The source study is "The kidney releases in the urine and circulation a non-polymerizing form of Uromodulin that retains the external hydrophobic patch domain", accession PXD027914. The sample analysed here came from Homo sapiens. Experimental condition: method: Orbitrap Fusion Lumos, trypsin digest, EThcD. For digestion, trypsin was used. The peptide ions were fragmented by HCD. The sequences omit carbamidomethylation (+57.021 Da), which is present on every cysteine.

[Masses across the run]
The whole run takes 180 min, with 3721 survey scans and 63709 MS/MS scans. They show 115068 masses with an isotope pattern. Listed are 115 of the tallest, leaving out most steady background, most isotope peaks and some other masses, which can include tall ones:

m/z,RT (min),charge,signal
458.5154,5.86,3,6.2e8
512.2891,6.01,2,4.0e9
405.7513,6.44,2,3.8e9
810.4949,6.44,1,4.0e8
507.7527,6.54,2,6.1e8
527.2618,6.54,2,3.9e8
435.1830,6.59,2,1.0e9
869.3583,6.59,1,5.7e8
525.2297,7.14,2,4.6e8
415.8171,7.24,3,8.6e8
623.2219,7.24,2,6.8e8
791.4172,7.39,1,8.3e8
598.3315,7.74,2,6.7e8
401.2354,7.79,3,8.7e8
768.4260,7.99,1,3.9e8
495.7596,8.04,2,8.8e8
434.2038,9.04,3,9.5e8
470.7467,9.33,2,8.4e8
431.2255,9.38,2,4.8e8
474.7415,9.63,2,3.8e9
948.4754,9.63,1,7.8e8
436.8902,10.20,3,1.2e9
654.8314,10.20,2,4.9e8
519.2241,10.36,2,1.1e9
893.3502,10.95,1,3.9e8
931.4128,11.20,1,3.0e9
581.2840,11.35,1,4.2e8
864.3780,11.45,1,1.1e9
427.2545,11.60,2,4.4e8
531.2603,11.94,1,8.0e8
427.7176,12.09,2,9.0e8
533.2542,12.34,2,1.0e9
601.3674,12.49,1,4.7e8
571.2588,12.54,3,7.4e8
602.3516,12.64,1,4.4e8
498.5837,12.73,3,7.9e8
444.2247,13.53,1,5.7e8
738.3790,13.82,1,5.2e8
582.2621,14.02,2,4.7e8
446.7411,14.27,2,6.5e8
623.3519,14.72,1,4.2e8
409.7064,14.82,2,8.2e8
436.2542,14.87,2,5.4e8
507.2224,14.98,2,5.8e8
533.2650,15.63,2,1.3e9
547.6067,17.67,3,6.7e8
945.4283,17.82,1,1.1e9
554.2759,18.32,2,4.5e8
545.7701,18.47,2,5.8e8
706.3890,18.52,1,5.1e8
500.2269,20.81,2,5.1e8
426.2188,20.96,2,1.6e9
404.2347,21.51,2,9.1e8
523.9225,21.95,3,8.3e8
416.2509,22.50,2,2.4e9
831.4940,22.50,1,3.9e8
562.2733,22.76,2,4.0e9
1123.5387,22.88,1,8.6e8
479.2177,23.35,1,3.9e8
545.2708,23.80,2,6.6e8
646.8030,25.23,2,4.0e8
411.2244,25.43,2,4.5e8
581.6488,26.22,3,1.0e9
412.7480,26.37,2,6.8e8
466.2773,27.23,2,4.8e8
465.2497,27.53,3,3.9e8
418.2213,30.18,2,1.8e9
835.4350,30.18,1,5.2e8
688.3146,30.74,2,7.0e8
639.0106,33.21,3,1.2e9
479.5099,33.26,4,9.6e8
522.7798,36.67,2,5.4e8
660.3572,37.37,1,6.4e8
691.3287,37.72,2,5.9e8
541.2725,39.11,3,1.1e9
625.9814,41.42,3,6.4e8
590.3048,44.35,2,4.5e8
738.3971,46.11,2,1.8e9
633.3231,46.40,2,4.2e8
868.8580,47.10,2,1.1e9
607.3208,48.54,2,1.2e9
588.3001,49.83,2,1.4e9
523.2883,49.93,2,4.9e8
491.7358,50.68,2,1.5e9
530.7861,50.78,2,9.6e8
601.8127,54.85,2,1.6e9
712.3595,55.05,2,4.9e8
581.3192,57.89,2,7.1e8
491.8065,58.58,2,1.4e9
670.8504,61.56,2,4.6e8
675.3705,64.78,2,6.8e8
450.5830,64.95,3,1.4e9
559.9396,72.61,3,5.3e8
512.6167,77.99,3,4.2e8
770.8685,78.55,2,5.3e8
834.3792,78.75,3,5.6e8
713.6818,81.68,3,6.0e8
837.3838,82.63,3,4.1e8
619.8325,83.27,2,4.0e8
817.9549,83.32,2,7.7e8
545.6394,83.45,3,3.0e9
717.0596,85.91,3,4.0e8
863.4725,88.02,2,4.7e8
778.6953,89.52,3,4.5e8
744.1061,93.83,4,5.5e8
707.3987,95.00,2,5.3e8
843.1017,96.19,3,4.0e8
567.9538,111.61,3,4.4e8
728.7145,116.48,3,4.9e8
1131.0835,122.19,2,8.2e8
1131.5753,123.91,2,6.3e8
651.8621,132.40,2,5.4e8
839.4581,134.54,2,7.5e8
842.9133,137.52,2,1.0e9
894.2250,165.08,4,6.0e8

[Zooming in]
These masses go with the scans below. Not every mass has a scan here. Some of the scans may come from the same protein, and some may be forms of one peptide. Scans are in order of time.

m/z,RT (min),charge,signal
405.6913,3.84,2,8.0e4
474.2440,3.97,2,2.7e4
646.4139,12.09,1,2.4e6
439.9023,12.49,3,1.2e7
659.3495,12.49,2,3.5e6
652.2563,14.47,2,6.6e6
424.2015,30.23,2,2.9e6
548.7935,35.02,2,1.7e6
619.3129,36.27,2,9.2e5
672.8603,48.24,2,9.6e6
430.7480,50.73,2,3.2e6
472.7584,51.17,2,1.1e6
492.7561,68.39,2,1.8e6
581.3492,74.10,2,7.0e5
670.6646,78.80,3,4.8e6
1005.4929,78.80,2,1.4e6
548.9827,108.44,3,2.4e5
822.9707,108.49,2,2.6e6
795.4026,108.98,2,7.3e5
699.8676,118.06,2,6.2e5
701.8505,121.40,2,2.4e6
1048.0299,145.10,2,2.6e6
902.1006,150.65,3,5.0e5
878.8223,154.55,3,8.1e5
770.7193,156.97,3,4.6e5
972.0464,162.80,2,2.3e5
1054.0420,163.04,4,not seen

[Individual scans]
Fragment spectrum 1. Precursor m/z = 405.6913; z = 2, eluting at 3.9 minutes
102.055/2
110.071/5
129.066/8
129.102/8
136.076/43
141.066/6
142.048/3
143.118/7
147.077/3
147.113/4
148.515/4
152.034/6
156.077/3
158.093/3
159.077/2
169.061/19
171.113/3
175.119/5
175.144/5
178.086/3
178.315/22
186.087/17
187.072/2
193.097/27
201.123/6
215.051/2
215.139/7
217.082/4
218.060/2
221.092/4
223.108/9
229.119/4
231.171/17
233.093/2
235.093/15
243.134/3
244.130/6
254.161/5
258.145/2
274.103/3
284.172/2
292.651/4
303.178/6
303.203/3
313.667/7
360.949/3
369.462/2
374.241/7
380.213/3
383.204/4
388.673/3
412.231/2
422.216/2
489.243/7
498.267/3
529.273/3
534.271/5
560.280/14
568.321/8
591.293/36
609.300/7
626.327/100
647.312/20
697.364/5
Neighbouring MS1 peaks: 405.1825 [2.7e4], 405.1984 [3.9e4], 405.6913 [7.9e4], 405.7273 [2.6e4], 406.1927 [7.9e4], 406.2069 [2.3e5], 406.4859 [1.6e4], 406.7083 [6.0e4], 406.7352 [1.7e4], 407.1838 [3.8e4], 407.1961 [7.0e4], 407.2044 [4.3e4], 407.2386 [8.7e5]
Identified fragments: 175.12 (y1 +R), 489.24 (y4 +QGE), 560.28 (y5 +A), 647.31 (y6 +S), 158.09 (y1-17), 233.09 (b2-18), 223.11 (a2), 102.06 (immonium E), 136.08 (immonium Y)
Best match: YSAQGER (0.75); else none of these (0.25)

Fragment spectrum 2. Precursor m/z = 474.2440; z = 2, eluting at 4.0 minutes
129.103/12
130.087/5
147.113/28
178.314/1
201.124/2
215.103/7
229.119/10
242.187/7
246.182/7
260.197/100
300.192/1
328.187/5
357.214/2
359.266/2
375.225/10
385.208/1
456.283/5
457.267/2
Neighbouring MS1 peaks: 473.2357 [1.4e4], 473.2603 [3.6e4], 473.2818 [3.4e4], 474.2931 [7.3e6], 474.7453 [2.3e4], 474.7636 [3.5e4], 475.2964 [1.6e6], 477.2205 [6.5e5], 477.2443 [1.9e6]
Identified fragments: 147.11 (y1 +K), 129.10 (y1-18), 130.09 (y1-17)
Best match: GLETDERK (0.55); else none of these (0.45)

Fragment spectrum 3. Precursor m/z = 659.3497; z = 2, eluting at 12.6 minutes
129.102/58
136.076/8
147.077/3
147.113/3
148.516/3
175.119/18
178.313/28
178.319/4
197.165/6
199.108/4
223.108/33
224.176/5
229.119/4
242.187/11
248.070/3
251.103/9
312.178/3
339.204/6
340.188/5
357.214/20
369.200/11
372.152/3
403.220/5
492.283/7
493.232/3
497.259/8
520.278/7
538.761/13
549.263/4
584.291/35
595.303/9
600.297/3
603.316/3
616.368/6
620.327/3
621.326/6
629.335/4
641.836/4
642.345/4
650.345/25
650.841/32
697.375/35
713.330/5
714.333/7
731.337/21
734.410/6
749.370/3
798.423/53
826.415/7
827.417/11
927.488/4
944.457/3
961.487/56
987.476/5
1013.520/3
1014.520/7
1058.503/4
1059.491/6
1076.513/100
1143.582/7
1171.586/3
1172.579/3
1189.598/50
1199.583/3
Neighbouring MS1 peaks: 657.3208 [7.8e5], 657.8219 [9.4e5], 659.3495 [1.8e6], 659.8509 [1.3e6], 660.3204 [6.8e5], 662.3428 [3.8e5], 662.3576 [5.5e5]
Identified fragments: 175.12 (y1 +R), 312.18 (y2 +H), 369.20 (y3 +G), 497.26 (y4 +Q), 584.29 (y5 +S), 697.38 (y6 +L), 798.42 (y7 +T), 961.49 (y8 +Y), 1076.51 (y9 +N(+0.98)), 538.76 (y9^2), 1189.60 (y10 +L), 595.30 (y10^2), 242.19 (b2 +KL), 357.21 (b3 +N(+0.98)), 520.28 (b4 +Y), 621.33 (b5 +T), 734.41 (b6 +L), 1143.58 (b10), 944.46 (y8-17), 1058.50 (y9-18), 1059.49 (y9-17), 1171.59 (y10-18), 1172.58 (y10-17), 224.18 (b2-18), 339.20 (b3-18), 340.19 (b3-17), 603.32 (b5-18), 492.28 (a4), 650.35 (parent-18^2), 650.84 (parent-17^2), 229.12 (int LN(+0.98)), 493.23 (int LN(+0.98)YT), 136.08 (immonium Y)
Best match: KLN(+0.98)YTLSQGHR (0.99)

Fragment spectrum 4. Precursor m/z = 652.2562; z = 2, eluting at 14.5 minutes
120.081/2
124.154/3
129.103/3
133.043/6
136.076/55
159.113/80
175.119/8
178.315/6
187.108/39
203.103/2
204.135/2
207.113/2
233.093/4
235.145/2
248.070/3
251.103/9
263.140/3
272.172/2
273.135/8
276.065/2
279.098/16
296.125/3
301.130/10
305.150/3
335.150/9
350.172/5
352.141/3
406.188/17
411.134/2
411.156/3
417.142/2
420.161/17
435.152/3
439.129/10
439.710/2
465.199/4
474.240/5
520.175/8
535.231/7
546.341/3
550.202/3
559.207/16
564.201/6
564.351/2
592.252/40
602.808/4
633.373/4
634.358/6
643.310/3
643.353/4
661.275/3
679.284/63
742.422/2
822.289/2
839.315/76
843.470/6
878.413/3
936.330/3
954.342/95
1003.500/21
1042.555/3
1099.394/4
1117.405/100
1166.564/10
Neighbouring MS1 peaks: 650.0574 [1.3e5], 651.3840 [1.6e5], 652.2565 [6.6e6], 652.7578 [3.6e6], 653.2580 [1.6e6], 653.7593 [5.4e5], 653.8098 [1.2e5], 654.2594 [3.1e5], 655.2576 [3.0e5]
Identified fragments: 175.12 (y1 +R), 335.15 (y2 +C), 406.19 (y3 +A), 535.23 (y4 +E), 592.25 (y5 +G), 679.28 (y6 +S), 839.32 (y7 +C), 420.16 (y7^2), 954.34 (y8 +N(+0.98)), 1117.41 (y9 +Y), 559.21 (y9^2), 187.11 (b2 +SV), 350.17 (b3 +Y), 465.20 (b4 +N(+0.98)), 661.28 (y6-18), 822.29 (y7-17), 411.16 (y7-18^2), 936.33 (y8-18), 1099.39 (y9-18), 550.20 (y9-18^2), 159.11 (a2), 235.15 (int VY-28), 248.07 (int CS), 251.10 (int YN(+0.98)-28), 263.14 (int VY), 276.07 (int N(+0.98)C), 279.10 (int YN(+0.98)), 439.13 (int YN(+0.98)C), 133.04 (immonium C(cam)), 136.08 (immonium Y)
Best match: SVYN(+0.98)CSGEACR (0.99)

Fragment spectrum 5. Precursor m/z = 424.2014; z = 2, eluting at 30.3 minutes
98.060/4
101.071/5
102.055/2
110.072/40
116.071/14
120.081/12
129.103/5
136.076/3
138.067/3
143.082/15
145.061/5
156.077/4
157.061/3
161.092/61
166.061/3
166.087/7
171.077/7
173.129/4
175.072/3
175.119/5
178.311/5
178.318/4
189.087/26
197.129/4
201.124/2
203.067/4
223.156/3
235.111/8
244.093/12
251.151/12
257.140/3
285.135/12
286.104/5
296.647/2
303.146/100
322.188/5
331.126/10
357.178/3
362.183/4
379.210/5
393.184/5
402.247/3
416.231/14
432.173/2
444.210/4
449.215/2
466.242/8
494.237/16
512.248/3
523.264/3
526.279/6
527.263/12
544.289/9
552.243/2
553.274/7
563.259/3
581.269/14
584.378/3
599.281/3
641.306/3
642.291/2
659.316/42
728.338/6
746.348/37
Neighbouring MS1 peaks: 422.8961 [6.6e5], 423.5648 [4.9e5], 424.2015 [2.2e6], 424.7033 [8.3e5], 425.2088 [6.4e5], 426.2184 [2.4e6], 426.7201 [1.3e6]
Identified fragments: 166.09 (y1 +F), 303.15 (y2 +H), 416.23 (y3 +I), 544.29 (y4 +Q), 659.32 (y5 +D), 746.35 (y6 +S), 189.09 (b2 +TS), 432.17 (b4 +DQ), 285.14 (y2-18), 526.28 (y4-18), 527.26 (y4-17), 641.31 (y5-18), 642.29 (y5-17), 728.34 (y6-18), 171.08 (b2-18), 286.10 (b3-18), 161.09 (a2), 175.07 (int SD-28), 203.07 (int SD), 223.16 (int IH-28), 244.09 (int DQ), 251.15 (int IH), 331.13 (int SDQ), 357.18 (int DQI), 379.21 (int QIH), 444.21 (int SDQI), 494.24 (int DQIH), 101.07 (immonium Q), 110.07 (immonium H), 120.08 (immonium F)
Best match: TSDQIHF (0.99)

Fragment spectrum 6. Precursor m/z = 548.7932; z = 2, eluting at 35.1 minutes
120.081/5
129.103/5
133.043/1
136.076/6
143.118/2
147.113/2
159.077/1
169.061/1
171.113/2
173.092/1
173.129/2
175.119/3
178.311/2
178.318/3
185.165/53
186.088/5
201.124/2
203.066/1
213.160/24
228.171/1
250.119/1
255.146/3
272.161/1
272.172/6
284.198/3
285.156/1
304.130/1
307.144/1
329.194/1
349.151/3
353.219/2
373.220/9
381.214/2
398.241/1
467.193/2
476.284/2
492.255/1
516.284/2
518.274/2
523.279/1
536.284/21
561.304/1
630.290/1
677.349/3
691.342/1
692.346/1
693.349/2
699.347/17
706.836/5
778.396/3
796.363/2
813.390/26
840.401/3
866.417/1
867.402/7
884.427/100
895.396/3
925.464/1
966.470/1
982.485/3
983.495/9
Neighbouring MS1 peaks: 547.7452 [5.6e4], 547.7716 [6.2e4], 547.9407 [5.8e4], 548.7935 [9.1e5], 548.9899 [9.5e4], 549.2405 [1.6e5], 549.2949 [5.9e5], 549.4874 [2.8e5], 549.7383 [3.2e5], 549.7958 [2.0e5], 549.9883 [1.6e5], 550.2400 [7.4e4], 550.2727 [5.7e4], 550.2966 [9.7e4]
Identified fragments: 175.12 (y1 +R), 272.17 (y2 +P), 373.22 (y3 +T), 536.28 (y4 +Y), 699.35 (y5 +Y), 813.39 (y6 +N), 884.43 (y7 +A), 983.50 (y8 +V), 492.26 (y8^2), 213.16 (b2 +LV), 284.20 (b3 +A), 398.24 (b4 +N), 561.30 (b5 +Y), 255.15 (y2-17), 518.27 (y4-18), 796.36 (y6-17), 866.42 (y7-18), 867.40 (y7-17), 966.47 (y8-17), 381.21 (b4-17), 185.17 (a2), 143.12 (int VA-28), 171.11 (int VA), 186.09 (int AN), 285.16 (int VAN), 349.15 (int ANY), 136.08 (immonium Y)
Best match: LVANYYTPR (0.99)

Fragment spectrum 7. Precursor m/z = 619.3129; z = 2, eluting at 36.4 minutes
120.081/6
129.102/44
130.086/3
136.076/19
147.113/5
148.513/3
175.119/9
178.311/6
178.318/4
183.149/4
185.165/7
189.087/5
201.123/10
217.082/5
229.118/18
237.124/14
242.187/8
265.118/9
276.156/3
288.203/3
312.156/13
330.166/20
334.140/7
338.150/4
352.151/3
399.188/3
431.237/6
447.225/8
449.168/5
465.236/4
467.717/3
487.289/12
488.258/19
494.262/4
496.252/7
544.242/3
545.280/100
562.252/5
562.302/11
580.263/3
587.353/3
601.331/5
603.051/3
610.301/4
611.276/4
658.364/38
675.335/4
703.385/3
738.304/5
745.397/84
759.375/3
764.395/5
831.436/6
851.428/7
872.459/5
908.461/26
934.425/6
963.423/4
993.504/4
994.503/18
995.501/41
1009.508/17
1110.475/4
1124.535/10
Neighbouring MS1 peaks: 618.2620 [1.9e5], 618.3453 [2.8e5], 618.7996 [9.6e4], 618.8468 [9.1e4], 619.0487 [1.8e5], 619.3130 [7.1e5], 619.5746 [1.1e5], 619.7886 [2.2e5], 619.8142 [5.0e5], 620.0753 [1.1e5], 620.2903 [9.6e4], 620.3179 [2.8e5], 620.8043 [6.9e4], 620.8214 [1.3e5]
Identified fragments: 175.12 (y1 +R), 431.24 (y5), 488.26 (y6 +G), 545.28 (y7 +G), 658.36 (y8 +L), 745.40 (y9 +S), 908.46 (y10 +Y), 1009.51 (y11 +T), 1124.54 (y12 +D), 229.12 (b2 +LD), 330.17 (b3 +T), 580.26 (b5 +YS), 496.25 (y11-18^2), 312.16 (b3-18), 562.25 (b5-18), 675.34 (b6-18), 201.12 (a2), 189.09 (int DT-28), 217.08 (int DT), 237.12 (int TY-28), 265.12 (int TY), 334.14 (int TYS-18), 352.15 (int TYS), 465.24 (int TYSL), 136.08 (immonium Y)
Best match: LDTYSLGGGGAAR (0.99)

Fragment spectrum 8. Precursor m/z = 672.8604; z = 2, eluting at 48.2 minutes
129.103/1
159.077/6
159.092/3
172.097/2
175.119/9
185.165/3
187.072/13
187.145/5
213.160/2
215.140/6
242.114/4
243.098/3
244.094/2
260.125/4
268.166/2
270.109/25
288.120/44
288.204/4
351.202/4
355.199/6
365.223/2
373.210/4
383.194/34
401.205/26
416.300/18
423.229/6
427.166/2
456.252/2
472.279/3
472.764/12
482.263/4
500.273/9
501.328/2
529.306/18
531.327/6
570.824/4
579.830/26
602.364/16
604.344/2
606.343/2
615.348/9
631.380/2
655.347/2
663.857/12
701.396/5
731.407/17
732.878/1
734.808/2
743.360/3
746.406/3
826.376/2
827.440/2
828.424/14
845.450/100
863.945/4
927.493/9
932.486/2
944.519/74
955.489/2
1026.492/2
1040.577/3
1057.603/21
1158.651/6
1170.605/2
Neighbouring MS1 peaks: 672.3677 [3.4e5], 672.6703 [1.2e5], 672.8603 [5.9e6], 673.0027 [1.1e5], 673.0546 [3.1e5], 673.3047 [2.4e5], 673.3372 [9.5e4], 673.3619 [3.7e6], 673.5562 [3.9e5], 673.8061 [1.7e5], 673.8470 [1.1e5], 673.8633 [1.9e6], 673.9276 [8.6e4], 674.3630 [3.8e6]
Identified fragments: 175.12 (y1 +R), 288.20 (y2 +L), 416.30 (y3 +K), 531.33 (y4 +D), 602.36 (y5 +A), 731.41 (y6 +E), 845.45 (y7 +N), 423.23 (y7^2), 944.52 (y8 +V), 472.76 (y8^2), 1057.60 (y9 +L), 529.31 (y9^2), 1158.65 (y10 +T), 579.83 (y10^2), 615.35 (y11^2 +A), 187.07 (b2 +N(+0.98)A), 288.12 (b3 +T), 401.21 (b4 +L), 500.27 (b5 +V), 743.36 (b7 +NE), 1170.61 (b11), 827.44 (y7-18), 828.42 (y7-17), 927.49 (y8-17), 1040.58 (y9-17), 570.82 (y10-18^2), 606.34 (y11-18^2), 270.11 (b3-18), 383.19 (b4-18), 482.26 (b5-18), 159.08 (a2), 260.13 (a3), 373.21 (a4), 472.28 (a5), 663.86 (parent-18^2), 185.17 (int LV-28), 187.15 (int TL-28), 213.16 (int LV), 215.14 (int TL), 244.09 (int NE)
Best match: N(+0.98)ATLVNEADKLR (0.99)

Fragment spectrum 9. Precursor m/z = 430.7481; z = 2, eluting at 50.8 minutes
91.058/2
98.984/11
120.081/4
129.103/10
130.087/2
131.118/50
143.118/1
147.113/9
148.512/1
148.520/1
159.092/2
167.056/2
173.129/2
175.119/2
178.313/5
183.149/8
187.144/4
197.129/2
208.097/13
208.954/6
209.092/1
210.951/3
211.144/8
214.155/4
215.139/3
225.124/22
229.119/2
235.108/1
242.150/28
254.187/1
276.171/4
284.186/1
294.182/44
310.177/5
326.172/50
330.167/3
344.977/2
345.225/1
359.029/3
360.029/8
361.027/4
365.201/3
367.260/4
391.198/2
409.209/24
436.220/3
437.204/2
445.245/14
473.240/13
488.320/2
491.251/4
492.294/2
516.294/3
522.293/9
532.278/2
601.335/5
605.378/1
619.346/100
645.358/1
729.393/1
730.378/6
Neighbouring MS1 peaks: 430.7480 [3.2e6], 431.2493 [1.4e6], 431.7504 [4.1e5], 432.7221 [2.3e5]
Identified fragments: 147.11 (y1 +K), 294.18 (y2 +F), 409.21 (y3 +D), 522.29 (y4 +L), 619.35 (y5 +P), 310.18 (y5^2), 242.15 (b2 +LQ), 129.10 (y1-18), 130.09 (y1-17), 276.17 (y2-18), 391.20 (y3-18), 601.34 (y5-18), 729.39 (y6-18), 730.38 (y6-17), 365.20 (y6-18^2), 225.12 (b2-17), 214.16 (a2), 183.15 (int PL-28), 211.14 (int PL), 229.12 (int LD), 326.17 (int PLD), 473.24 (int PLDF), 120.08 (immonium F)
Best match: LQPLDFK (0.90)

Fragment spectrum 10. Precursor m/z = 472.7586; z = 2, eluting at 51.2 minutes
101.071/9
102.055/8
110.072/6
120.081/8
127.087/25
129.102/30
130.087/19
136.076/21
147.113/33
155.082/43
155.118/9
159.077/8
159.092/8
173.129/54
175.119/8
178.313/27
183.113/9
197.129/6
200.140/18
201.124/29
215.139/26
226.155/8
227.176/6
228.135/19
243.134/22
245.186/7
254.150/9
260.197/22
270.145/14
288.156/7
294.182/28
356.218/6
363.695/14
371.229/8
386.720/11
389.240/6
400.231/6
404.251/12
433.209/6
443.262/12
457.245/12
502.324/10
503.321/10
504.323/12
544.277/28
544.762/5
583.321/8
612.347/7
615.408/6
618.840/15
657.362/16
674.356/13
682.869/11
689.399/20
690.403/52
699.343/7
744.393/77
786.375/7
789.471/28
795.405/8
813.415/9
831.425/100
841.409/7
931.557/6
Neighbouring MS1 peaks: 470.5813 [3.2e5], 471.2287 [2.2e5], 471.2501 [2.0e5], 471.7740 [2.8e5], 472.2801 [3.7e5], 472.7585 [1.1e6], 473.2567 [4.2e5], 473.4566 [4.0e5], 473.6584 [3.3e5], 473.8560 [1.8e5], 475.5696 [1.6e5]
Identified fragments: 147.11 (y1 +K), 294.18 (y2 +F), 457.25 (y3 +Y), 544.28 (y4 +S), 657.36 (y5 +L), 744.39 (y6 +S), 831.43 (y7 +S), 201.12 (b2 +LS), 288.16 (b3 +S), 129.10 (y1-18), 130.09 (y1-17), 363.70 (y6-18^2), 813.42 (y7-18), 183.11 (b2-18), 270.15 (b3-18), 173.13 (a2), 120.08 (immonium F), 136.08 (immonium Y)
Best match: LSSLSYFK (0.99)

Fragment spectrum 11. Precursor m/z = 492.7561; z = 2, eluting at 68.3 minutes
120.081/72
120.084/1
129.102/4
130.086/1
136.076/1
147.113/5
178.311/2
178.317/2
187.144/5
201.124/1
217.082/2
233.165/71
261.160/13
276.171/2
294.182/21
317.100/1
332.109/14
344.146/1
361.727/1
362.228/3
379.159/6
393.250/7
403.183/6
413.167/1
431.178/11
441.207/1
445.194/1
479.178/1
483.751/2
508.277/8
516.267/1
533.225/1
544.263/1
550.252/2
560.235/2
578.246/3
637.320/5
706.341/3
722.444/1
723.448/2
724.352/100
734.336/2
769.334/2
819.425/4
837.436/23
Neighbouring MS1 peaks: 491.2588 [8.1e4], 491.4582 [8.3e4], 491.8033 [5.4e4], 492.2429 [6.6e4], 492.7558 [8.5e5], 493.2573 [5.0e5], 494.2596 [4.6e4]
Identified fragments: 147.11 (y1 +K), 294.18 (y2 +F), 393.25 (y3 +V), 508.28 (y4 +D), 637.32 (y5 +E), 724.35 (y6 +S), 837.44 (y7 +L), 261.16 (b2 +FL), 129.10 (y1-18), 130.09 (y1-17), 276.17 (y2-18), 706.34 (y6-18), 819.43 (y7-18), 233.17 (a2), 483.75 (parent-18^2), 201.12 (int LS), 217.08 (int SE), 332.11 (int SED), 344.15 (int EDV), 431.18 (int SEDV), 445.19 (int LSED), 120.08 (immonium F)
Best match: FLSEDVFK (0.99)

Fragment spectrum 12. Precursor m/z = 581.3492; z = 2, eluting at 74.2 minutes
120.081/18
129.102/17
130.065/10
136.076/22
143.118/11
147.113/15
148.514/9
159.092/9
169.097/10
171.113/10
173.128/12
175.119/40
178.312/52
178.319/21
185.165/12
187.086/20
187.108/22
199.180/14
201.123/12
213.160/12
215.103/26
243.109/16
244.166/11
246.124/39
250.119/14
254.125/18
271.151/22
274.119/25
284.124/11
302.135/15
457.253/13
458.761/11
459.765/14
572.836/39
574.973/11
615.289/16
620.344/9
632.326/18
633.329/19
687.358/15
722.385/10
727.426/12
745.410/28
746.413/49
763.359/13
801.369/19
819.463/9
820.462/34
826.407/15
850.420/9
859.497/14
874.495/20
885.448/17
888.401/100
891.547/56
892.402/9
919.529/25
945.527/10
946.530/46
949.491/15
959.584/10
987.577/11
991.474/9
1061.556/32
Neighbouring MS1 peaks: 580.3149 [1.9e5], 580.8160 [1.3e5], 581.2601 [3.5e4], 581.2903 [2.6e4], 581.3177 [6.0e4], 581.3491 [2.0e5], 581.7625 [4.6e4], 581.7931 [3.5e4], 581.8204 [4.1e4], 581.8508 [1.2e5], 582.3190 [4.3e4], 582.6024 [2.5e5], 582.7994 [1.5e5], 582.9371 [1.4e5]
Identified fragments: 175.12 (y1 +R), 891.55 (y7), 271.15 (b2 +NR), 727.43 (b6), 874.50 (b7 +F), 987.58 (b8 +I), 254.13 (b2-17), 959.58 (a8), 572.84 (parent-17^2), 120.08 (immonium F)
Best match: NRPFLVFIR (0.95)

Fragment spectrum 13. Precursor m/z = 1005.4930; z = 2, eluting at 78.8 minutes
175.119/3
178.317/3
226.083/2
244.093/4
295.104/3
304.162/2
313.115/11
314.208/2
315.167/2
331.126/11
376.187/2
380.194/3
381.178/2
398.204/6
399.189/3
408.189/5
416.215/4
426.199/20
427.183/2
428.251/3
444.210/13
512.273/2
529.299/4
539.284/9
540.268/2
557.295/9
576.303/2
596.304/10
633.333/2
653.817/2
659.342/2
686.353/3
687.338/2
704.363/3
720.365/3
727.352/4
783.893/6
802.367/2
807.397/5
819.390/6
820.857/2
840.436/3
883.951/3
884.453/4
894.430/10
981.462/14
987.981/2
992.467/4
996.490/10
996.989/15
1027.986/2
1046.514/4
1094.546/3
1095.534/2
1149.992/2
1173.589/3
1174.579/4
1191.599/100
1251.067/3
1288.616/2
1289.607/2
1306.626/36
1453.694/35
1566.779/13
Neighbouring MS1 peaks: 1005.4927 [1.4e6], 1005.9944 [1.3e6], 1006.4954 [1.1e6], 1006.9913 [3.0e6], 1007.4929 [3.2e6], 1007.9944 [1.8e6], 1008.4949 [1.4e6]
Identified fragments: 175.12 (y1 +R), 304.16 (y2 +E), 633.33 (y5 +SNK), 720.37 (y6 +S), 807.40 (y7 +S), 894.43 (y8 +S), 981.46 (y9 +S), 1094.55 (y10 +L), 1191.60 (y11 +P), 596.30 (y11^2), 1306.63 (y12 +D), 653.82 (y12^2), 1453.69 (y13 +F), 727.35 (y13^2), 1566.78 (y14 +L), 783.89 (y14^2), 840.44 (y15^2 +L), 883.95 (y16^2 +S), 244.09 (b2 +EN), 331.13 (b3 +S), 444.21 (b4 +L), 557.30 (b5 +L), 704.36 (b6 +F), 819.39 (b7 +D), 1173.59 (y11-18), 1174.58 (y11-17), 1288.62 (y12-18), 1289.61 (y12-17), 226.08 (b2-18), 313.12 (b3-18), 426.20 (b4-18), 427.18 (b4-17), 539.28 (b5-18), 540.27 (b5-17), 686.35 (b6-18), 687.34 (b6-17), 802.37 (b7-17), 416.22 (a4), 529.30 (a5), 996.49 (parent-18^2), 996.99 (parent-17^2), 314.21 (int SLL), 315.17 (int NSL), 376.19 (int LFD), 428.25 (int NSLL), 884.45 (y16^2 isotope)
Best match: ENSLLFDPLSSSSSNKER (0.99)

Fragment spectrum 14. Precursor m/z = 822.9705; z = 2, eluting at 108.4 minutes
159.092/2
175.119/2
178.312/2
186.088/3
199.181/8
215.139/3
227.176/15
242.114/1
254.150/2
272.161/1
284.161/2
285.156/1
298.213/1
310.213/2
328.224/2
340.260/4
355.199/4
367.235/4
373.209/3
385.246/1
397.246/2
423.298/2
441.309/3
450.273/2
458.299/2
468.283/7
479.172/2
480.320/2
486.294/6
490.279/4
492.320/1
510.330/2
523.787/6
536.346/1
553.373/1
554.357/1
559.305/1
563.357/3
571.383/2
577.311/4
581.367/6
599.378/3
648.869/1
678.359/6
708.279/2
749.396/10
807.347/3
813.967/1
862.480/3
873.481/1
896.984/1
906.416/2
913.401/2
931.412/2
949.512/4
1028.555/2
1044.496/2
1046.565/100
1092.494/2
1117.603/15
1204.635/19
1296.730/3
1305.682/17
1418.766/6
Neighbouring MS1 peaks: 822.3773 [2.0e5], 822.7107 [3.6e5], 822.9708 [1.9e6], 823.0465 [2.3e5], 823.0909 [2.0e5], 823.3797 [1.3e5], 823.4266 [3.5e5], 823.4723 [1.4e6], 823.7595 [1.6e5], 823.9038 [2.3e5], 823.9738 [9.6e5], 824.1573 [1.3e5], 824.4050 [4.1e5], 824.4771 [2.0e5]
Identified fragments: 175.12 (y1 +R), 490.28 (y4 +PAF), 577.31 (y5 +S), 678.36 (y6 +T), 749.40 (y7 +A), 862.48 (y8 +L), 949.51 (y9 +S), 1046.57 (y10 +P), 523.79 (y10^2), 1117.60 (y11 +A), 559.31 (y11^2), 1204.64 (y12 +S), 1305.68 (y13 +T), 1418.77 (y14 +L), 227.18 (b2 +LL), 340.26 (b3 +L), 441.31 (b4 +T), 599.38 (b6 +SA), 1028.56 (y10-18), 423.30 (b4-18), 510.33 (b5-18), 581.37 (b6-18), 199.18 (a2), 571.38 (a6), 813.97 (parent-18^2), 215.14 (int LT), 254.15 (int SLA-18), 272.16 (int SLA), 310.21 (int LLT-18), 328.22 (int LLT), 373.21 (int LTSA)
Best match: LLLTSAPSLATSPAFR (0.99)

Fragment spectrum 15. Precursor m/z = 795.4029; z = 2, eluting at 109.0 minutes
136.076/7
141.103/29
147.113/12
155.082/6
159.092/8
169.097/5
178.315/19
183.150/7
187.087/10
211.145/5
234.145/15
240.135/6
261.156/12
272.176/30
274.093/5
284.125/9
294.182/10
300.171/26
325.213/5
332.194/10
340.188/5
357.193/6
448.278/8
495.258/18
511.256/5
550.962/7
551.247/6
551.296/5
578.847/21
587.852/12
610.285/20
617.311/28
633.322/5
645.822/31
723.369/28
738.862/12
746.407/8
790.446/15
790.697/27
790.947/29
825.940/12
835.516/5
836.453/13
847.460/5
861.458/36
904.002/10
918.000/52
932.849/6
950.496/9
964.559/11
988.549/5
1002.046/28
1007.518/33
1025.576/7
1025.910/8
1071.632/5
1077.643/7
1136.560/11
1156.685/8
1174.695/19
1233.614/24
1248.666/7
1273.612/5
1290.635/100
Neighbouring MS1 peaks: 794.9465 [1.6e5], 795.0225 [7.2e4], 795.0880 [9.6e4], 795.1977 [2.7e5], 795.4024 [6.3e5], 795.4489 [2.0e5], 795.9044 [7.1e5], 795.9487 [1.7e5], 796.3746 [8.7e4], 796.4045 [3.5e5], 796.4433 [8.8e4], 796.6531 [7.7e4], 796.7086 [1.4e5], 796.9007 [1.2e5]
Identified fragments: 147.11 (y1 +K), 261.16 (y2 +N), 332.19 (y3 +A), 495.26 (y4 +Y), 610.29 (y5 +D), 723.37 (y6 +L), 836.45 (y7 +I), 950.50 (y8 +N), 1007.52 (y9 +G), 1136.56 (y10 +E), 1233.61 (y11 +P), 617.31 (y11^2), 1290.64 (y12 +G), 645.82 (y12^2), 738.86 (y13^2 +W), 300.17 (b2 +LW), 357.19 (b3 +G), 1273.61 (y12-17), 272.18 (a2), 155.08 (int GP), 284.13 (int GPE), 511.26 (int PEGNI), 136.08 (immonium Y), 159.09 (immonium W)
Best match: LWGPEGNILDYANK (0.99)

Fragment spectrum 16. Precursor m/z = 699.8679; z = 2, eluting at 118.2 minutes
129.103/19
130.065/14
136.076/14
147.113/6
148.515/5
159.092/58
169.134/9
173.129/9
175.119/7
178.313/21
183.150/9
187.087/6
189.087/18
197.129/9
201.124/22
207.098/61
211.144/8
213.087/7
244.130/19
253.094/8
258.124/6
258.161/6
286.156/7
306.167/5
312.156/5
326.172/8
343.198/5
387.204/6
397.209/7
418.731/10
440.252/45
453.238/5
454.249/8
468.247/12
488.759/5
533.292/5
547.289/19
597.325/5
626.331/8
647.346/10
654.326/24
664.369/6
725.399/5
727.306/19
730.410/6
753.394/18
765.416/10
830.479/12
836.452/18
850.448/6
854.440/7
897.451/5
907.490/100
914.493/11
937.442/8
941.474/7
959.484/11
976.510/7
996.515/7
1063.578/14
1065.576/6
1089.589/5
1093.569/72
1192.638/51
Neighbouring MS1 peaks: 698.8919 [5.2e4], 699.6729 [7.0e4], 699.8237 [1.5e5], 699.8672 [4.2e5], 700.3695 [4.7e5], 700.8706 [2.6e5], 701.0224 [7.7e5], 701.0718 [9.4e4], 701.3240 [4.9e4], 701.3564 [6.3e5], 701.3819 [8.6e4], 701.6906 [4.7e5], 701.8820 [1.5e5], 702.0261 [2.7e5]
Identified fragments: 207.10 (y2 +TS), 306.17 (y3 +V), 959.48 (y9), 244.13 (b2 +KD), 440.25 (b4 +PV), 765.42 (b7 +PDL), 836.45 (b8 +A), 418.73 (b8^2), 907.49 (b9 +A), 454.25 (b9^2), 1093.57 (b10 +W), 547.29 (b10^2), 1192.64 (b11 +V), 647.35 (b12^2 +T), 189.09 (y2-18), 941.47 (y9-18), 1065.58 (a10), 169.13 (int PV-28), 173.13 (int VT-28), 197.13 (int PV), 201.12 (int VT), 213.09 (int DP), 258.12 (int AW), 258.16 (int WV-28), 286.16 (int WV), 312.16 (int DPV), 326.17 (int PDL), 387.20 (int WVT), 397.21 (int PDLA), 468.25 (int PDLAA), 654.33 (int PDLAAW), 159.09 (immonium W)
Best match: KDPVPDLAAWVTS (0.99)

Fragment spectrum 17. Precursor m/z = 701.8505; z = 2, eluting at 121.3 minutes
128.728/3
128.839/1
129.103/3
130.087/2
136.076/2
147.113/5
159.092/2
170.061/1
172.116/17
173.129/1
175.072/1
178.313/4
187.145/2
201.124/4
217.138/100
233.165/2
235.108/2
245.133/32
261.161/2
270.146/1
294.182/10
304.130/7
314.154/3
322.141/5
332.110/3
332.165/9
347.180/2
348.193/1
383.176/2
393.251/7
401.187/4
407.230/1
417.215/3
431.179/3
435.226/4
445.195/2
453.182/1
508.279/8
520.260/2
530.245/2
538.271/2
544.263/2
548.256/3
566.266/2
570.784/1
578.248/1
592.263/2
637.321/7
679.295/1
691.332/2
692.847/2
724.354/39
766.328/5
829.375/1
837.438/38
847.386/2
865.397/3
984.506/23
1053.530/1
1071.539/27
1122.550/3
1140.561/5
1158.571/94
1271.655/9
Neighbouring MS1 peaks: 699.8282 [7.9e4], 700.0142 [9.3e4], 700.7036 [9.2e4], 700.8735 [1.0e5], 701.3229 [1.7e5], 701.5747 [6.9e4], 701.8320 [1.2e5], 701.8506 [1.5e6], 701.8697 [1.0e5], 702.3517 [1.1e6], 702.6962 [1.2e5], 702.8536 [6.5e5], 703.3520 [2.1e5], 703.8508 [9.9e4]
Compared with scan 11, the neutral mass is about 418.19 Da heavier. Recurring here: scan 11's y1, y2, y3, y4, y5, y6 and y7.
Identified fragments: 147.11 (y1 +K), 294.18 (y2 +F), 393.25 (y3 +V), 508.28 (y4 +D), 637.32 (y5 +E), 724.35 (y6 +S), 837.44 (y7 +L), 984.51 (y8 +F), 1071.54 (y9 +S), 1158.57 (y10 +S), 1271.66 (y11 +L), 245.13 (b2 +ML), 332.17 (b3 +S), 566.27 (b5 +SF), 129.10 (y1-18), 130.09 (y1-17), 1053.53 (y9-18), 1140.56 (y10-18), 570.78 (y10-18^2), 314.15 (b3-18), 401.19 (b4-18), 548.26 (b5-18), 217.14 (a2), 538.27 (a5), 692.85 (parent-18^2), 173.13 (int LS-28), 175.07 (int SS), 201.12 (int LS), 233.17 (int FL-28), 235.11 (int SF), 261.16 (int FL), 304.13 (int SSF-18), 322.14 (int SSF), 332.11 (int SED), 348.19 (int SFL), 431.18 (int SEDV), 435.23 (int LSSF), 445.20 (int LSED)
Best match: MLSSFLSEDVFK (0.99)

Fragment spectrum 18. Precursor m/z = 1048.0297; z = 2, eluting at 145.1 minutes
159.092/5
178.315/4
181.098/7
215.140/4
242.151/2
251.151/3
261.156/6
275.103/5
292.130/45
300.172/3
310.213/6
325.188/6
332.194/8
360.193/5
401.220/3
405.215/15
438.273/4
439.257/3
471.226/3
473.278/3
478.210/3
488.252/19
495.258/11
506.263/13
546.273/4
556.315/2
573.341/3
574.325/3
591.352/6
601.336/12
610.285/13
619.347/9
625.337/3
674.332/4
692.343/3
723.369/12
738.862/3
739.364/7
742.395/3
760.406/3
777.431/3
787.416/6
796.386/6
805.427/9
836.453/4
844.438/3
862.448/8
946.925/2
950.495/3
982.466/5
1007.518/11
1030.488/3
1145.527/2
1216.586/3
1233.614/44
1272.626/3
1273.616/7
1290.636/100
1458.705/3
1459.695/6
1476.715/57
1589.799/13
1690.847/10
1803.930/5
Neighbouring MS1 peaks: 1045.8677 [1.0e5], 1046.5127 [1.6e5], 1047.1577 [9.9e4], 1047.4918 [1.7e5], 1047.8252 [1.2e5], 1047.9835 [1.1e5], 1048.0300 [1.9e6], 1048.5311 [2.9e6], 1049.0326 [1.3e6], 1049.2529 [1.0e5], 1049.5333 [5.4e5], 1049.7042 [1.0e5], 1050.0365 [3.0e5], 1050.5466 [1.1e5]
Compared with scan 15, this peptide measures about 505.25 Da heavier. The peaks in common include scan 15's y5, y6, y7, y8, y9, y11, y12 and y13^2. Moved by the same mass: scan 15's b2 to 805.43 (b6 here), b3 to 862.45 (b7 here).
Identified fragments: 261.16 (y2 +NK), 332.19 (y3 +A), 495.26 (y4 +Y), 610.29 (y5 +D), 723.37 (y6 +L), 836.45 (y7 +I), 950.50 (y8 +N), 1007.52 (y9 +G), 1233.61 (y11 +PE), 1290.64 (y12 +G), 1476.72 (y13 +W), 738.86 (y13^2), 1589.80 (y14 +L), 1690.85 (y15 +T), 1803.93 (y16 +L), 292.13 (b2 +YQ), 405.22 (b3 +L), 506.26 (b4 +T), 619.35 (b5 +L), 805.43 (b6 +W), 862.45 (b7 +G), 1216.59 (y11-17), 1272.63 (y12-18), 1273.62 (y12-17), 1458.71 (y13-18), 1459.70 (y13-17), 275.10 (b2-17), 488.25 (b4-18), 601.34 (b5-18), 787.42 (b6-18), 844.44 (b7-18), 591.35 (a5), 777.43 (a6), 215.14 (int LT), 242.15 (int QL), 300.17 (int LW), 401.22 (int TLW), 159.09 (immonium W)
Best match: YQLTLWGPEGNILDYANK (0.99)

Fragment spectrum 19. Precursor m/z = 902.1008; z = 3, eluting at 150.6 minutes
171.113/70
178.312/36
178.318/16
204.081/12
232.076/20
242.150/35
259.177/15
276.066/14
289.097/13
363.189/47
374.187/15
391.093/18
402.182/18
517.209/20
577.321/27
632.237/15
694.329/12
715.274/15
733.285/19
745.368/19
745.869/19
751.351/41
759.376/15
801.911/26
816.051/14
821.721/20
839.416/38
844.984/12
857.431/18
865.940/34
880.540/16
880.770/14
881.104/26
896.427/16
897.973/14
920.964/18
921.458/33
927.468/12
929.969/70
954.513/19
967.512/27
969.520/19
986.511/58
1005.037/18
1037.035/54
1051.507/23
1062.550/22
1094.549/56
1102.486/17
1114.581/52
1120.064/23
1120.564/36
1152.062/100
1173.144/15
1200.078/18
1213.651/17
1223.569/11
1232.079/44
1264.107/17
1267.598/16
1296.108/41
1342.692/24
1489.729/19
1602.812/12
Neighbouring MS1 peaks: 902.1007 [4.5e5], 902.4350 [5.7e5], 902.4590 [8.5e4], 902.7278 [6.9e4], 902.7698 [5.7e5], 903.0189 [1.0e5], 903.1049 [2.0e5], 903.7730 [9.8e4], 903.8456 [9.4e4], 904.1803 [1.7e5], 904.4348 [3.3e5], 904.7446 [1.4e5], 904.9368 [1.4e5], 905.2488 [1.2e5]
Identified fragments: 363.19 (y3 +SEK), 577.32 (y5 +TI), 839.42 (y7 +FD), 967.51 (y8 +K), 1114.58 (y9 +F), 1213.65 (y10 +V), 1342.69 (y11 +E), 1489.73 (y12 +M(+15.99)), 745.37 (y12^2), 1602.81 (y13 +L), 801.91 (y13^2), 865.94 (y14^2 +Q), 929.97 (y15^2 +Q), 986.51 (y16^2 +L), 1037.04 (y17^2 +T), 1094.55 (y18^2 +D), 1152.06 (y19^2 +N(+0.98)), 1232.08 (y20^2 +C), 821.72 (y20^3), 1267.60 (y21^2 +A), 1296.11 (y22^2 +G), 171.11 (b2 +LG), 242.15 (b3 +A), 402.18 (b4 +C), 517.21 (b5 +N(+0.98)), 632.24 (b6 +D), 733.29 (b7 +T), 1102.49 (b10 +LQQ), 857.43 (y14-17^2), 897.97 (y15-64^2), 920.96 (y15-18^2), 921.46 (y15-17^2), 954.51 (y16-64^2), 1005.04 (y17-64^2), 1062.55 (y18-64^2), 1120.06 (y19-64^2), 1200.08 (y20-64^2), 1223.57 (y20-17^2), 1264.11 (y22-64^2), 715.27 (b7-18), 374.19 (a4), 880.77 (parent-64^3), 896.43 (parent-17^3), 204.08 (int AC-28), 232.08 (int AC), 276.07 (int CN(+0.98)), 289.10 (int GAC), 391.09 (int CN(+0.98)D), 745.87 (y12^2 isotope), 881.10 (parent-64^3 isotope), 1120.56 (y19-64^2 isotope)
Best match: LGACN(+0.98)DTLQQLM(+15.99)EVFKFDTISEK (0.99)

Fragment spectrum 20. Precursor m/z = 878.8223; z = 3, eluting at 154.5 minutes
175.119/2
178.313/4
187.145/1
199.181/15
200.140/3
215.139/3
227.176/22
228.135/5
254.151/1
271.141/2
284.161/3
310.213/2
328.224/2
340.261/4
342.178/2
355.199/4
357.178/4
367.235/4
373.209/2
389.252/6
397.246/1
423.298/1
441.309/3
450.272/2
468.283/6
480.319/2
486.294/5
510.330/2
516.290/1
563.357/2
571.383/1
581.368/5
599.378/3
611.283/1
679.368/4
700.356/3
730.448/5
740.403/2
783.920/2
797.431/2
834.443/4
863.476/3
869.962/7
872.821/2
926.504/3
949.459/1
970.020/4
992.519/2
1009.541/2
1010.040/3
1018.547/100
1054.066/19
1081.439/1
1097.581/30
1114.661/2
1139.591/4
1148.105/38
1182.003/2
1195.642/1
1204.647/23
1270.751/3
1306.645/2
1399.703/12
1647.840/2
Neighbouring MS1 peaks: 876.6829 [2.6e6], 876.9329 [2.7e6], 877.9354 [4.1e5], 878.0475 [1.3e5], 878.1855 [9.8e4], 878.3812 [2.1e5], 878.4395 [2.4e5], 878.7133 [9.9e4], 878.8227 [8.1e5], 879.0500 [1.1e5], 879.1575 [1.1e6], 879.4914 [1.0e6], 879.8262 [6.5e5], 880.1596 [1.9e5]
Against scan 14, the neutral mass is about 989.52 Da heavier. Shared peaks include scan 14's b2, b3, b4, b6 and y1. Shifted by that mass, divided by the ion's charge: scan 14's y10^2 to 1018.55 (y18^2 here), y11^2 to 1054.07 (y19^2 here).
Identified fragments: 175.12 (y1 +R), 389.25 (y3 +LT), 730.45 (y6 +LLD), 740.40 (y12^2), 783.92 (y13^2 +S), 834.44 (y14^2 +T), 869.96 (y15^2 +A), 926.50 (y16^2 +L), 970.02 (y17^2 +S), 1018.55 (y18^2 +P), 1054.07 (y19^2 +A), 1097.58 (y20^2 +S), 1148.11 (y21^2 +T), 1204.65 (y22^2 +L), 227.18 (b2 +LL), 340.26 (b3 +L), 441.31 (b4 +T), 599.38 (b6 +SA), 1010.04 (y18-17^2), 1139.59 (y21-17^2), 1195.64 (y22-18^2), 423.30 (b4-18), 510.33 (b5-18), 581.37 (b6-18), 199.18 (a2), 571.38 (a6), 872.82 (parent-18^3), 187.15 (int LT-28), 215.14 (int LT), 310.21 (int LLT-18), 328.22 (int LLT), 357.18 (int TSAP), 373.21 (int LTSA)
Best match: LLLTSAPSLATSPAFRYDLLDLTR (0.99)

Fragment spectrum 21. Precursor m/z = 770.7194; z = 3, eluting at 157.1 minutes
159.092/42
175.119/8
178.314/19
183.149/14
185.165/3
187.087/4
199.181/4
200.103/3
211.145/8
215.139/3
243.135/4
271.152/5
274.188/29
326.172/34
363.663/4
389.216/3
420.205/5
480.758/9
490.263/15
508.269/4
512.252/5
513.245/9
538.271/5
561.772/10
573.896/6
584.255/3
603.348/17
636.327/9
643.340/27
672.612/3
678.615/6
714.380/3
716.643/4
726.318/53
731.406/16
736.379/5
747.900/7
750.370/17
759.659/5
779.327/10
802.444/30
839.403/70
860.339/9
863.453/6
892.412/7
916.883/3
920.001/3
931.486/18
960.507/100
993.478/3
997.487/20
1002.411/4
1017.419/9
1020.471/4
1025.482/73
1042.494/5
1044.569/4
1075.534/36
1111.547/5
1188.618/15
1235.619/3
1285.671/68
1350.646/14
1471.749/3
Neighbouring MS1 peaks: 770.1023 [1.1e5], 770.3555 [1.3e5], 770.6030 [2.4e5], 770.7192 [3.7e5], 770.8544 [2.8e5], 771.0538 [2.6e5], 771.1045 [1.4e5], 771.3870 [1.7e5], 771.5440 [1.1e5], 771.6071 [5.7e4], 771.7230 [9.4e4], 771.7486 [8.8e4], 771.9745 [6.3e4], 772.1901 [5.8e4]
Identified fragments: 175.12 (y1 +R), 508.27 (y3 +WF), 636.33 (y5 +GA), 750.37 (y6 +N), 863.45 (y7 +L), 960.51 (y8 +P), 480.76 (y8^2), 1075.53 (y9 +D), 538.27 (y9^2), 1188.62 (y10 +L), 1285.67 (y11 +P), 643.34 (y11^2), 1471.75 (y12 +W), 736.38 (y12^2), 271.15 (b2 +NR), 726.32 (b7), 363.66 (b7^2), 839.40 (b8 +I), 420.21 (b8^2), 1025.48 (b9 +W), 513.25 (b9^2), 561.77 (b10^2 +P), 1235.62 (b11 +L), 1350.65 (b12 +D), 997.49 (a9), 183.15 (int PL-28), 211.15 (int PL), 326.17 (int PLD), 512.25 (int DIWP), 159.09 (immonium W)
Best match: NRDGPADIWPLDPLNGAWFR (0.99)

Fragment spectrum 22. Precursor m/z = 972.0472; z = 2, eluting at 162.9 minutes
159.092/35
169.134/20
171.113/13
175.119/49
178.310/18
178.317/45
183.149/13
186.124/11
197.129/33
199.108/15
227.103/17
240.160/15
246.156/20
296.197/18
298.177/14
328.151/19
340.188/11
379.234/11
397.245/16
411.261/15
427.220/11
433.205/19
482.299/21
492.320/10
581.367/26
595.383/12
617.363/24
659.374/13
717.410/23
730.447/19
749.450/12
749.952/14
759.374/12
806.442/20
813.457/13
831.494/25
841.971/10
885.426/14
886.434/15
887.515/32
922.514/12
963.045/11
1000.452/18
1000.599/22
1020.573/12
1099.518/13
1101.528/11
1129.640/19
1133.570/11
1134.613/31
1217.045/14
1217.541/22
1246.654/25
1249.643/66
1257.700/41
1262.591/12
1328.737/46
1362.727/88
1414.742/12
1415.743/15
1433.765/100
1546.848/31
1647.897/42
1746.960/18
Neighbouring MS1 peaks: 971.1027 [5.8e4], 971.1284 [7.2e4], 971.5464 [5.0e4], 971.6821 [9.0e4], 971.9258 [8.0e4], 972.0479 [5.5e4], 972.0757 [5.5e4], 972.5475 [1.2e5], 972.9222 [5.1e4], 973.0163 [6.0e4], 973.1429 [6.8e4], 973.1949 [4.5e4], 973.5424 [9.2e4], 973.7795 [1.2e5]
Identified fragments: 175.12 (y1 +R), 433.21 (y3 +EE), 659.37 (y5 +LI), 806.44 (y6 +F), 1020.57 (y8 +TL), 1134.61 (y9 +N), 1249.64 (y10 +N(+0.98)), 1362.73 (y11 +L), 1433.77 (y12 +A), 1546.85 (y13 +L), 1647.90 (y14 +T), 1746.96 (y15 +V), 922.51 (y16^2 +P), 197.13 (b2 +VP), 296.20 (b3 +V), 397.25 (b4 +T), 581.37 (b6 +LA), 1415.74 (y12-18), 379.23 (b4-18), 492.32 (b5-18), 169.13 (a2), 963.05 (parent-18^2), 298.18 (int PVT), 411.26 (int PVTL), 482.30 (int PVTLA), 595.38 (int PVTLAL)
Best match: VPVTLALN(+0.98)NTLFLIEER (0.95)

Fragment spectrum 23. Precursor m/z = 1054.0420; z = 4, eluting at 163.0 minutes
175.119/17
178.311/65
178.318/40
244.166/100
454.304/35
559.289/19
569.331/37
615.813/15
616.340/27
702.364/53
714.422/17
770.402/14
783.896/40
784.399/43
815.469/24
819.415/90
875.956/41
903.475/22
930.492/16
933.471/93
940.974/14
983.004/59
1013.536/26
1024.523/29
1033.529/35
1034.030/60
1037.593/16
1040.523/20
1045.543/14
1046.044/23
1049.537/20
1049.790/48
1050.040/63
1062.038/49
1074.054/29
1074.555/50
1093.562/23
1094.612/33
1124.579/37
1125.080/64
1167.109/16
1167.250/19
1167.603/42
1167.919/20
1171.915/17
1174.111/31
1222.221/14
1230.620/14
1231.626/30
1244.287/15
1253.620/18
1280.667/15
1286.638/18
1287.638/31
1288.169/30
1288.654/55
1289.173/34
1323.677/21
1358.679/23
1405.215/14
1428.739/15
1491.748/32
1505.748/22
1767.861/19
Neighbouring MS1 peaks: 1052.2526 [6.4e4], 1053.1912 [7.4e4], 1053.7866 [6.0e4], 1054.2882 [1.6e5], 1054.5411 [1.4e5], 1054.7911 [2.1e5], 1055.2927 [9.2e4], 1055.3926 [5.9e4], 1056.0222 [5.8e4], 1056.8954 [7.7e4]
Identified fragments: 244.17 (y2 +PK), 454.30 (y4 +PL), 714.42 (y6 +PY), 815.47 (y7 +T), 930.49 (y8 +D), 1093.56 (y9 +Y), 1230.62 (y10 +H), 615.81 (y10^2), 1287.64 (y11 +G), 1358.68 (y12 +A), 1505.75 (y13 +F), 1045.54 (y18^2), 1074.05 (y19^2 +G), 1124.58 (y20^2 +T), 1174.11 (y21^2 +V), 1231.63 (y22^2 +N(+0.98)), 1288.17 (y23^2 +L), 1323.68 (y24^2 +A), 1405.22 (y25^2 +Y), 1167.92 (y33^3), 1037.59 (b10), 1094.61 (b11 +G), 616.34 (b12^2 +H), 702.36 (b14^2 +GD), 783.90 (b15^2 +Y), 819.42 (b16^2 +A), 875.96 (b17^2 +L), 933.47 (b18^2 +N(+0.98)), 983.00 (b19^2 +V), 1033.53 (b20^2 +T), 1062.04 (b21^2 +G), 1167.11 (b23^2 +PI), 1280.67 (b25^2 +LN), 1253.62 (b35^3), 1024.52 (b20-18^2), 1049.54 (parent-17^4), 784.40 (b15^2 isotope), 1034.03 (b20^2 isotope), 1046.04 (y18^2 isotope), 1049.79 (parent-17^4 isotope), 1050.04 (parent-17^4 2nd isotope), 1074.56 (y19^2 isotope), 1125.08 (y20^2 isotope), 1167.60 (b23^2 isotope)
Best match: IWARPSAIAAGHGDYALN(+0.98)VTGPILNFFAGHYDTPYPLPK with an M+1 precursor (0.90)

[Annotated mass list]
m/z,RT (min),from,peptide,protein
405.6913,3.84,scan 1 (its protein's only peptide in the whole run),YSAQGER (uncertain),"EEF1E1, if the peptide is right (rests on one peptide)"
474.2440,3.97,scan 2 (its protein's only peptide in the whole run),GLETDERK (uncertain),"PDGFRB, if the peptide is right (rests on one peptide)"
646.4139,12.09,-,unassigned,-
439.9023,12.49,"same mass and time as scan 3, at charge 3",KLN(+0.98)YTLSQGHR,ANPEP
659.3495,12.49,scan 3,KLN(+0.98)YTLSQGHR,ANPEP
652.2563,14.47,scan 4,SVYN(+0.98)CSGEACR,NAGLU
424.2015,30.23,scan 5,TSDQIHF,SERPINC1
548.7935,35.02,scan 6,LVANYYTPR,NAGLU
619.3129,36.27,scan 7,LDTYSLGGGGAAR,NAGLU
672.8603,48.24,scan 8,N(+0.98)ATLVNEADKLR,ANPEP
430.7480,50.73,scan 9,LQPLDFK,SERPINC1
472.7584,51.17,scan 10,LSSLSYFK,ANPEP
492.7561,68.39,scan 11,FLSEDVFK,ANPEP
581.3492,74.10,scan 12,NRPFLVFIR,SERPINC1
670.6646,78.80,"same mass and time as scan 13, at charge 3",ENSLLFDPLSSSSSNKER,ANPEP
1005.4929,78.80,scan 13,ENSLLFDPLSSSSSNKER,ANPEP
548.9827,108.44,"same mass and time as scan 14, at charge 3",LLLTSAPSLATSPAFR,NAGLU
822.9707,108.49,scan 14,LLLTSAPSLATSPAFR,NAGLU
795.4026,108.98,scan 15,LWGPEGNILDYANK,NAGLU
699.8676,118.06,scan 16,KDPVPDLAAWVTS,NAGLU
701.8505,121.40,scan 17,MLSSFLSEDVFK,ANPEP
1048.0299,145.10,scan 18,YQLTLWGPEGNILDYANK,NAGLU
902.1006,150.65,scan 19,LGACN(+0.98)DTLQQLM(+15.99)EVFKFDTISEK,SERPINC1
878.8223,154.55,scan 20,LLLTSAPSLATSPAFRYDLLDLTR,NAGLU
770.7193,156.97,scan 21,NRDGPADIWPLDPLNGAWFR,NAAA
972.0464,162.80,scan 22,VPVTLALN(+0.98)NTLFLIEER,ANPEP
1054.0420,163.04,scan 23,IWARPSAIAAGHGDYALN(+0.98)VTGPILNFFAGHYDTPYPLPK with an M+1 precursor,ANPEP

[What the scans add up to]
- Scans 3, 8, 10, 11, 13, 17, 22 and 23: 8 peptides of Aminopeptidase N (ANPEP, P15144). These scans cover residues 126-136, 302-340, 364-381, 486-497, 674-690, 699-706 and 818-829 of its 967 residues.
- Scans 4, 6, 7, 14, 15, 16, 18 and 20: 8 peptides of Alpha-N-acetylglucosaminidase (NAGLU, P54802). These scans cover residues 62-74, 465-477, 500-510, 542-565, 644-661 and 666-674 of its 743 residues.
- Scans 5, 9, 12 and 19: 4 peptides of Antithrombin-III (SERPINC1, P01008). These scans cover residues 124-153, 202-208 and 437-445 of its 464 residues.